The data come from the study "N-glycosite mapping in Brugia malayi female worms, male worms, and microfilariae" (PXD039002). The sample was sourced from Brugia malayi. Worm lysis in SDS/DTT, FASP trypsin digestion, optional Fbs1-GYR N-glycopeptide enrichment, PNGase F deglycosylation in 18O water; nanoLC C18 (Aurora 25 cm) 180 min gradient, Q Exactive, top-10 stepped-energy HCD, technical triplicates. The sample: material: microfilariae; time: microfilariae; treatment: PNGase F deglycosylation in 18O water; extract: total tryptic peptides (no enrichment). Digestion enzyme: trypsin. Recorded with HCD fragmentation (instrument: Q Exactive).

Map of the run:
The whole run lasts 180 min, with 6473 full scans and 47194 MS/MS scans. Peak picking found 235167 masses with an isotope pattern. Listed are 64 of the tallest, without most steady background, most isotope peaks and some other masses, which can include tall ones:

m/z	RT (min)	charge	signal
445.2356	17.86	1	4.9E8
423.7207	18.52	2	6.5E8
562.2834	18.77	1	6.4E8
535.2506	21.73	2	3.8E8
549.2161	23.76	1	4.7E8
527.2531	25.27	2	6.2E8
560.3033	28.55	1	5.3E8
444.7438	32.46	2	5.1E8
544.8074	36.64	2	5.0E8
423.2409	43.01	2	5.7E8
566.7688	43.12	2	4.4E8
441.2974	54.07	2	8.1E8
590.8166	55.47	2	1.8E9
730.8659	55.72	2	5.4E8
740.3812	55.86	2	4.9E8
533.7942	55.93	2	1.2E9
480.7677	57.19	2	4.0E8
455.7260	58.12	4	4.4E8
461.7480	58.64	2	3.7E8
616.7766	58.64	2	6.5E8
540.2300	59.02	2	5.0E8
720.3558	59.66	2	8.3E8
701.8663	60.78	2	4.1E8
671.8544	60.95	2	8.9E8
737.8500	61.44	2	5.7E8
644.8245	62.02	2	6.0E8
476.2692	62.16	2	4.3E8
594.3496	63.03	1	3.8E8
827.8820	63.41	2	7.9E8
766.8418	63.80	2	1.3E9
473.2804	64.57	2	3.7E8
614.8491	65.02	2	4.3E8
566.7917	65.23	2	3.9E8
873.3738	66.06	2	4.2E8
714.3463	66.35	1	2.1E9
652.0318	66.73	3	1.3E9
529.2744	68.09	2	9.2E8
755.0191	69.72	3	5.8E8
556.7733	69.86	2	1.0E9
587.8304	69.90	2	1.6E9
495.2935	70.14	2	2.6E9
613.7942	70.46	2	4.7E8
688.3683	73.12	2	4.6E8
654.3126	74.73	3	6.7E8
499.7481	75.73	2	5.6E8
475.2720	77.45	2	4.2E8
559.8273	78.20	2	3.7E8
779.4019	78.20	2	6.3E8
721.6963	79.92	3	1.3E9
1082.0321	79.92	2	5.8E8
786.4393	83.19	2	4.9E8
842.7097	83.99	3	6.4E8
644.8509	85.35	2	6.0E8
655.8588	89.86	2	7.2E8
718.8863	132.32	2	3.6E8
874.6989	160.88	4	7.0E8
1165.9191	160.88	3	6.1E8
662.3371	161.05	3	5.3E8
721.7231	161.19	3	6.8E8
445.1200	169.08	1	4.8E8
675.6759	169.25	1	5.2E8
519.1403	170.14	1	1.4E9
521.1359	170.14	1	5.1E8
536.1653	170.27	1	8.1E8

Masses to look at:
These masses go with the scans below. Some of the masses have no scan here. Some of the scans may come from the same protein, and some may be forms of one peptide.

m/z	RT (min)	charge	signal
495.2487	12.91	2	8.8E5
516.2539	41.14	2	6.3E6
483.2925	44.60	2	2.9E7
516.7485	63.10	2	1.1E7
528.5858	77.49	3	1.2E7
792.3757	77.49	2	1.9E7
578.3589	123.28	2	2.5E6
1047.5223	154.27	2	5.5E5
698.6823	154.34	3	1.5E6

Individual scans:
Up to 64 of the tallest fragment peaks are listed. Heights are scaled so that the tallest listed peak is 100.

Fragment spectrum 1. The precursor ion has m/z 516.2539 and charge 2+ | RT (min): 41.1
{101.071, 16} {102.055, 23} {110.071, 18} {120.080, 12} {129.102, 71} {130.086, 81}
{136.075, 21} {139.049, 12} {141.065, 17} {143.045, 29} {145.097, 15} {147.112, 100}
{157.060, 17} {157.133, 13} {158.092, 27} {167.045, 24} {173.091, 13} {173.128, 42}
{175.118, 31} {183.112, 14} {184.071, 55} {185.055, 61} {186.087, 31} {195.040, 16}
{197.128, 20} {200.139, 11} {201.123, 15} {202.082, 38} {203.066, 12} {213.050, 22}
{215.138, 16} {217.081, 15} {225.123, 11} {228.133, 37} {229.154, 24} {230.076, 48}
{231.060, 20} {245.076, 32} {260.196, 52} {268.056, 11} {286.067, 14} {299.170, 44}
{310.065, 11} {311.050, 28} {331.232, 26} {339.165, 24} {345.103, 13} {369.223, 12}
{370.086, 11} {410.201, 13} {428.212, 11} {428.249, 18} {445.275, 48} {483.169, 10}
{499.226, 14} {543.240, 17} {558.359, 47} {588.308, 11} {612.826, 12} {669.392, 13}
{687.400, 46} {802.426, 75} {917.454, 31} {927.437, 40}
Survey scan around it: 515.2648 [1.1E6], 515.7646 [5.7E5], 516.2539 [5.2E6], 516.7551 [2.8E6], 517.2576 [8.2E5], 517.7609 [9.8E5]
Peak labels:
- 147.112: y1 +K
- 260.196: y2 +I
- 331.232: y3 +A
- 445.275: y4 +N
- 558.359: y5 +L
- 687.400: y6 +E
- 802.426: y7 +D
- 917.454: y8 +D
- 230.076: b2 +ND
- 345.103: b3 +D
- 129.102: y1-H2O
- 130.086: y1-NH3
- 428.249: y4-NH3
- 669.392: y6-H2O
- 213.050: b2-NH3
- 202.082: a2
- 299.170: int(LNA)
- 428.212: int(ELNA)
- 102.055: imm E
Candidates:
1. NDDELNAIK, probability 99%
Source protein: Annexin (Bm10656, A0A1I9GD77)

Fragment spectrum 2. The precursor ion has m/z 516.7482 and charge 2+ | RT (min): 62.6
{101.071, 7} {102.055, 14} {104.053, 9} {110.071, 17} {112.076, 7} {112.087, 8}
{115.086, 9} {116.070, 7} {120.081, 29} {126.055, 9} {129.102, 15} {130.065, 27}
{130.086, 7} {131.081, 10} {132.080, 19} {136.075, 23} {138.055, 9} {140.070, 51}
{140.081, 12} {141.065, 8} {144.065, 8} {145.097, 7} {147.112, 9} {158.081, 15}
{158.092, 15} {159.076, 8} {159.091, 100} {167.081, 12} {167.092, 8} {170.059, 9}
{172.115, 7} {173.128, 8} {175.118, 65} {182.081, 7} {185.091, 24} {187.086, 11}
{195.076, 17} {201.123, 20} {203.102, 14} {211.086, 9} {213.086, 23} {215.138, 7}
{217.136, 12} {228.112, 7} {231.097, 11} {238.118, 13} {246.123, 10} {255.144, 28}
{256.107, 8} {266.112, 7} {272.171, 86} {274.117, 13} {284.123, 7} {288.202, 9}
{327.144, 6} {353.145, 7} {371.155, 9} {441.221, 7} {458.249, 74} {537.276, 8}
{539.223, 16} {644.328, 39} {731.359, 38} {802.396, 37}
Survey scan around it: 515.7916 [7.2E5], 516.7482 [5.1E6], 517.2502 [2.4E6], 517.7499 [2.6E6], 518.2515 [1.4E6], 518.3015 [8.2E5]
Peak labels:
- 175.118: y1 +R
- 272.171: y2 +P
- 458.249: y3 +W
- 644.328: y4 +W
- 731.359: y5 +S
- 802.396: y6 +A
- 231.097: b2 +ET
- 158.092: y1-NH3
- 255.144: y2-NH3
- 441.221: y3-NH3
- 213.086: b2-H2O
- 284.123: b3-H2O
- 371.155: b4-H2O
- 102.055: a1
- 203.102: a2
- 131.081: int(AS-CO)
- 141.065: int(AS-H2O)
- 159.076: int(AS)
- 246.123: int(SW-CO)
- 256.107: int(SW-H2O)
- 274.117: int(SW)
- 112.087: imm R-NH3
- 159.091: imm W
Candidates:
1. ETASWWPR, probability 99%
Source protein: Hypothetical 19.4 kDa protein ZC395.10 in chromosome III, putative (Bma-daf-41, A0A4E9FFC5)

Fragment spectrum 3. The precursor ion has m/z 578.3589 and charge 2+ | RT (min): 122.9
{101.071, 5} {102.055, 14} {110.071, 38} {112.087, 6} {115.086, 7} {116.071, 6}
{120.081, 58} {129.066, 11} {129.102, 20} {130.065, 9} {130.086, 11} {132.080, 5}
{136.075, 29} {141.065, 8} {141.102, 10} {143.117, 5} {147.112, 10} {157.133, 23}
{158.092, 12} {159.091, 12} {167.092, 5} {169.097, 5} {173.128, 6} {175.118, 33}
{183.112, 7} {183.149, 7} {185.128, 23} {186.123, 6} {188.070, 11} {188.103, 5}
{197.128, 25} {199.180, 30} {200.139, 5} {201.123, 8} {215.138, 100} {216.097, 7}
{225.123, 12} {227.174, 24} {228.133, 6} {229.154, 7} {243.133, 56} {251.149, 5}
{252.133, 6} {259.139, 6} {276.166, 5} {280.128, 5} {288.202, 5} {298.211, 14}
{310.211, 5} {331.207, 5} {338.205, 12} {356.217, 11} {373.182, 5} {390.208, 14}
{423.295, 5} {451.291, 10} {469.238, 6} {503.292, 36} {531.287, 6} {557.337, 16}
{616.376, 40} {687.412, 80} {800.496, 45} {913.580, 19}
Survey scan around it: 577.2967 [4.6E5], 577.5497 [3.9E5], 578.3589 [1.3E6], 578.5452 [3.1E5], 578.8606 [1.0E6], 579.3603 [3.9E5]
Peak labels:
- 175.118: y1 +R
- 276.166: y2 +T
- 390.208: y3 +N
- 503.292: y4 +L
- 616.376: y5 +L
- 687.412: y6 +A
- 800.496: y7 +L
- 913.580: y8 +L
- 243.133: b2 +EL
- 356.217: b3 +L
- 158.092: y1-NH3
- 259.139: y2-NH3
- 373.182: y3-NH3
- 225.123: b2-H2O
- 338.205: b3-H2O
- 451.291: b4-H2O
- 102.055: a1
- 215.138: a2
- 157.133: int(LA-CO)
- 185.128: int(LA)
- 188.103: int(NT-CO)
- 199.180: int(LL-CO)
- 200.139: int(LN-CO)
- 216.097: int(NT)
- 227.174: int(LL)
- 228.133: int(LN)
- 298.211: int(LLA)
- 112.087: imm R-NH3
Candidates:
1. ELLLALLNTR, probability 99%
Source protein: Annexin (Bm10656, A0A1I9GD77)

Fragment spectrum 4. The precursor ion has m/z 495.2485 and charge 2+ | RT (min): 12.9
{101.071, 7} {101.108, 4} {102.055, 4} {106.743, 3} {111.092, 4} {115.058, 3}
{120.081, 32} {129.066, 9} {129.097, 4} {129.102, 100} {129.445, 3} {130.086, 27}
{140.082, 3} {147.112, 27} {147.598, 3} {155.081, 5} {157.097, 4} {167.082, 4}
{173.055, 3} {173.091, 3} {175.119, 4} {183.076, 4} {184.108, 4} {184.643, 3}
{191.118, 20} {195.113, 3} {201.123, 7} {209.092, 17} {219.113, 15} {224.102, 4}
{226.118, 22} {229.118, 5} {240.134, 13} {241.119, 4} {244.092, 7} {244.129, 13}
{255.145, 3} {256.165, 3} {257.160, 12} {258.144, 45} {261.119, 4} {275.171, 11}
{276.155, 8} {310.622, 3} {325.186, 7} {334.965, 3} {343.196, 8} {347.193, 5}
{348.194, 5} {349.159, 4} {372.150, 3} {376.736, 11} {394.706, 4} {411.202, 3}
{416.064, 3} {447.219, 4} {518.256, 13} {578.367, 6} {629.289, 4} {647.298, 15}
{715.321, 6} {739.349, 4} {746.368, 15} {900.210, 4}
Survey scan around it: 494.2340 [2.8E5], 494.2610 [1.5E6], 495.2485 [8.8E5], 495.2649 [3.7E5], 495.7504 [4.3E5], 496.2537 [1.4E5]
Peak labels:
- 147.112: y1 +K
- 275.171: y2 +Q
- 447.219: y4 +GD
- 518.256: y5 +A
- 647.298: y6 +E
- 746.368: y7 +V
- 244.129: b2 +DK
- 343.196: b3 +V
- 715.321: b7
- 129.102: y1-H2O
- 130.086: y1-NH3
- 257.160: y2-H2O
- 258.144: y2-NH3
- 629.289: y6-H2O
- 226.118: b2-H2O
- 325.186: b3-H2O
- 349.159: b7-H2O++
- 244.092: int(AGD)
- 372.150: int(AGDQ)
- 101.071: imm Q
- 101.108: imm K
- 102.055: imm E
Candidates:
1. DKVEAGDQK, probability 99%
Source protein: Hypothetical 19.4 kDa protein ZC395.10 in chromosome III, putative (Bma-daf-41, A0A4E9FFC5)

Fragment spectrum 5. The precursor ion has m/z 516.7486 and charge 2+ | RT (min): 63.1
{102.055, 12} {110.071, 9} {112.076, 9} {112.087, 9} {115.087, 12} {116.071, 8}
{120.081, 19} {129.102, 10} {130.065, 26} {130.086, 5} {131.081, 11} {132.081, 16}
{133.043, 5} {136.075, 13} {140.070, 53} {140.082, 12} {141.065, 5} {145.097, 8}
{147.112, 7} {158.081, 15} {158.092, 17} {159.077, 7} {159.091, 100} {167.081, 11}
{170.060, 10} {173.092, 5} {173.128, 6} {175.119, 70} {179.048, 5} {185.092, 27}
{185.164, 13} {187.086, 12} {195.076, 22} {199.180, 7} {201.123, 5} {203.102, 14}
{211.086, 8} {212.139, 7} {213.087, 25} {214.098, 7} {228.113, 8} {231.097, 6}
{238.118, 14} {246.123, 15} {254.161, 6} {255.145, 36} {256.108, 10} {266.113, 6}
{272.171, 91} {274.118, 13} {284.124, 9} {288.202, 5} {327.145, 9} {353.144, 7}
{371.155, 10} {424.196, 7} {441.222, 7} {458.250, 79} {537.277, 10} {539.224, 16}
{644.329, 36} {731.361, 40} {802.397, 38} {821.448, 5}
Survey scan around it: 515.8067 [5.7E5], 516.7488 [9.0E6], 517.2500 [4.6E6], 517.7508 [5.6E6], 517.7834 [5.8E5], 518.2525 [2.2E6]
Same precursor as scan 2. Recurring here: scan 2's b2, y1, y2, y3, y4, y5 and y6.
Peak labels:
- 175.119: y1 +R
- 272.171: y2 +P
- 458.250: y3 +W
- 644.329: y4 +W
- 731.361: y5 +S
- 802.397: y6 +A
- 231.097: b2 +ET
- 158.092: y1-NH3
- 254.161: y2-H2O
- 255.145: y2-NH3
- 441.222: y3-NH3
- 213.087: b2-H2O
- 284.124: b3-H2O
- 371.155: b4-H2O
- 102.055: a1
- 203.102: a2
- 131.081: int(AS-CO)
- 141.065: int(AS-H2O)
- 145.097: int(TA-CO)
- 159.077: int(AS)
- 173.092: int(TA)
- 246.123: int(SW-CO)
- 256.108: int(SW-H2O)
- 274.118: int(SW)
- 112.087: imm R-NH3
- 159.091: imm W
Candidates:
1. ETASWWPR, probability 99%
Source protein: Hypothetical 19.4 kDa protein ZC395.10 in chromosome III, putative (Bma-daf-41, A0A4E9FFC5)

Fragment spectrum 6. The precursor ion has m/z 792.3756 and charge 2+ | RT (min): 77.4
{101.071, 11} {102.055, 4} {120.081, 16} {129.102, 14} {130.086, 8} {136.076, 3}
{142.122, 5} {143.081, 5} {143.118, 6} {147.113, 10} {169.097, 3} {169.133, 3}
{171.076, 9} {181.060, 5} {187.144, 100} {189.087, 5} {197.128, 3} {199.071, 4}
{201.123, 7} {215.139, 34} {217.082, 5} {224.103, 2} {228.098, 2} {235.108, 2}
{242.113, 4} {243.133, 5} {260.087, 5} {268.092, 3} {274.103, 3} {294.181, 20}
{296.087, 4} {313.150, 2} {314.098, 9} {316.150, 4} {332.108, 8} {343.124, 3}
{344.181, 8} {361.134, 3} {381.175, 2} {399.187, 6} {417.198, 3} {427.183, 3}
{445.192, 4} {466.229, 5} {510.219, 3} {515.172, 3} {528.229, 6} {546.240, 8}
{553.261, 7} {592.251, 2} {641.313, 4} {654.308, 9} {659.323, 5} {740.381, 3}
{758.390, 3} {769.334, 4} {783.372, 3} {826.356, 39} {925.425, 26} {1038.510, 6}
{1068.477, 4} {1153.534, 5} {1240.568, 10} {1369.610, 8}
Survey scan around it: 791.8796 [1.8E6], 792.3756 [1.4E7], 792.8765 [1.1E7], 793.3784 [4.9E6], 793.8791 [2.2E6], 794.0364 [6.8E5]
Peak labels:
- 147.113: y1 +K
- 294.181: y2 +F
- 466.229: y4 +GD
- 553.261: y5 +S
- 654.308: y6 +T
- 769.334: y7 +D
- 826.356: y8 +G
- 925.425: y9 +V
- 1038.510: y10 +I
- 1153.534: y11 +D
- 1240.568: y12 +S
- 1369.610: y13 +E
- 215.139: b2 +TL
- 344.181: b3 +E
- 546.240: b5 +SD
- 659.323: b6 +I
- 758.390: b7 +V
- 129.102: y1-H2O
- 130.086: y1-NH3
- 197.128: b2-H2O
- 528.229: b5-H2O
- 641.313: b6-H2O
- 740.381: b7-H2O
- 187.144: a2
- 783.372: precursor-H2O++
- 171.076: int(TS-H2O)
- 189.087: int(TS)
- 199.071: int(ES-H2O)
- 217.082: int(ES)
- 243.133: int(LE)
- 260.087: int(SGD)
- 274.103: int(GDT)
- 314.098: int(ESD-H2O)
- 316.150: int(SDI)
- 332.108: int(ESD)
- 361.134: int(GDTS)
- 445.192: int(LESD)
- 102.055: imm E
- 120.081: imm F
Candidates:
1. TLESDIVGDTSGDFK, probability 99%
Source protein: Annexin (Bm10656, A0A1I9GD77)

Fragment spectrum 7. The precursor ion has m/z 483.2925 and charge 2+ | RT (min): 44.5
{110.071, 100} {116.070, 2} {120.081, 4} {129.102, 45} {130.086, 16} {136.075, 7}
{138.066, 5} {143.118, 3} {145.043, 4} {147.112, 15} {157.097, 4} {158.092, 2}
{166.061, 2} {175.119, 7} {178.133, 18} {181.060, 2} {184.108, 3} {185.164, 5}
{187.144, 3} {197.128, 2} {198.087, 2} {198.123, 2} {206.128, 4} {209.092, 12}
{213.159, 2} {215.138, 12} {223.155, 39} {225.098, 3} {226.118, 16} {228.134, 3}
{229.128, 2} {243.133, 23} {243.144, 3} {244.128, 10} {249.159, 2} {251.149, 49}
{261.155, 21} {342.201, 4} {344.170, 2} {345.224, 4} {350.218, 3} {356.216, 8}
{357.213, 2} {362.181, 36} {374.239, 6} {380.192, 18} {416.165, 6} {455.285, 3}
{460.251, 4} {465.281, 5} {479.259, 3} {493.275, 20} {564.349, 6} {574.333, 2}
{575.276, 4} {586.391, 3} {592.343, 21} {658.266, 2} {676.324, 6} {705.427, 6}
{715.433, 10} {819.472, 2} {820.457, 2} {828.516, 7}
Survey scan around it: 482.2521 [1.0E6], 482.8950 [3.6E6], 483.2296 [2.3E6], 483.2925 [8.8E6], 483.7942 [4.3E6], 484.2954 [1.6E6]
Peak labels:
- 147.112: y1 +K
- 261.155: y2 +N
- 374.239: y3 +I
- 586.391: y5 +LV
- 715.433: y6 +E
- 828.516: y7 +L
- 251.149: b2 +HL
- 380.192: b3 +E
- 493.275: b4 +L
- 592.343: b5 +V
- 705.427: b6 +I
- 819.472: b7 +N
- 129.102: y1-H2O
- 130.086: y1-NH3
- 243.144: y2-H2O
- 244.128: y2-NH3
- 357.213: y3-NH3
- 362.181: b3-H2O
- 574.333: b5-H2O
- 223.155: a2
- 465.281: a4
- 564.349: a5
- 185.164: int(LV-CO)
- 213.159: int(LV)
- 215.138: int(LE-CO)
- 228.134: int(IN)
- 243.133: int(LE)
- 342.201: int(ELV)
- 356.216: int(LEL)
- 455.285: int(LELV)
- 110.071: imm H
Candidates:
1. HLELVINK, probability 99%
Source protein: Hypothetical 19.4 kDa protein ZC395.10 in chromosome III, putative (Bma-daf-41, A0A4E9FFC5)

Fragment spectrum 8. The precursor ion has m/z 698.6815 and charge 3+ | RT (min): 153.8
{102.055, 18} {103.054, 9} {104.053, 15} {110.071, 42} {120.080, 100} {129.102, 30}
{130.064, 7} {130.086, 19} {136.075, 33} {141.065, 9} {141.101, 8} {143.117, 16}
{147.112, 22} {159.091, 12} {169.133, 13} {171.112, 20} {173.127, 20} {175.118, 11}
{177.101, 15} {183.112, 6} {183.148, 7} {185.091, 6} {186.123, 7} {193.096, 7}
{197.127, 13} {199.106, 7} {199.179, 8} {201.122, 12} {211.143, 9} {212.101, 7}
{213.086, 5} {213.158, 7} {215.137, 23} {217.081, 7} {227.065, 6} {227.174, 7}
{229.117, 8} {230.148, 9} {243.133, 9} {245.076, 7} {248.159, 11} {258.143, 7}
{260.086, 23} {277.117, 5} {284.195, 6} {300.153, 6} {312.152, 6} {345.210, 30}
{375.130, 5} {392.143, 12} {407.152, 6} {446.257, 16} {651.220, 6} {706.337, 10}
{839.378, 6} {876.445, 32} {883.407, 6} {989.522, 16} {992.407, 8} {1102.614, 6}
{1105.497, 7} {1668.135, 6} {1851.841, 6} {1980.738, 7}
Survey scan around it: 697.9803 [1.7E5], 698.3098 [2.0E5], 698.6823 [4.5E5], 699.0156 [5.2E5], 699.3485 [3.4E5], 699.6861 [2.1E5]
Peak labels:
- 147.112: y1 +K
- 248.159: y2 +T
- 345.210: y3 +P
- 446.257: y4 +T
- 706.337: y6 +ME
- 876.445: y8 +GL
- 989.522: y9 +I
- 1102.614: y10 +I
- 243.133: b2 +EL
- 992.407: b9
- 1105.497: b10 +I
- 129.102: y1-H2O
- 130.086: y1-NH3
- 230.148: y2-H2O
- 312.152: b3-H2O
- 102.055: a1
- 215.137: a2
- 143.117: int(IG-CO)
- 171.112: int(IG)
- 173.127: int(LS-CO)
- 183.112: int(LS-H2O)
- 199.106: int(TP)
- 199.179: int(II-CO)
- 201.122: int(LS)
- 213.158: int(VI)
- 217.081: int(ED-CO)
- 227.065: int(ED-H2O)
- 227.174: int(II)
- 245.076: int(ED)
- 258.143: int(LSG)
- 260.086: int(SGD)
- 277.117: int(FE)
- 284.195: int(IIG)
- 300.153: int(TPT)
- 392.143: int(DFE)
- 407.152: int(SGDF)
- 104.053: imm M
- 120.080: imm F
Candidates:
1. ELSGDFEDVIIGLMETPTK, probability 99%
Source protein: Annexin (Bm10656, A0A1I9GD77)

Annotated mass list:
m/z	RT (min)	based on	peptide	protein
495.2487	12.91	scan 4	DKVEAGDQK	Bma-daf-41
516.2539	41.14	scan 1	NDDELNAIK	Annexin (A0A1I9GD77)
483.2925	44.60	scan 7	HLELVINK	Bma-daf-41
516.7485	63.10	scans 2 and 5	ETASWWPR	Bma-daf-41
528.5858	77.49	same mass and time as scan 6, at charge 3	TLESDIVGDTSGDFK	Annexin (A0A1I9GD77)
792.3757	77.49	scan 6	TLESDIVGDTSGDFK	Annexin (A0A1I9GD77)
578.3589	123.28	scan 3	ELLLALLNTR	Annexin (A0A1I9GD77)
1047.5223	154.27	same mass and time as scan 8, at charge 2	ELSGDFEDVIIGLMETPTK	Annexin (A0A1I9GD77)
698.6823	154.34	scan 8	ELSGDFEDVIIGLMETPTK	Annexin (A0A1I9GD77)

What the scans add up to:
- Scans 1, 3, 6 and 8: 4 peptides of Annexin (Bm10656, A0A1I9GD77). These scans cover residues 102-120, 148-156 and 166-190 of its 432 residues.
- Scans 2, 4, 5 and 7: 3 peptides of Hypothetical 19.4 kDa protein ZC395.10 in chromosome III, putative (Bma-daf-41, A0A4E9FFC5). These scans cover residues 77-92 and 181-189 of its 196 residues.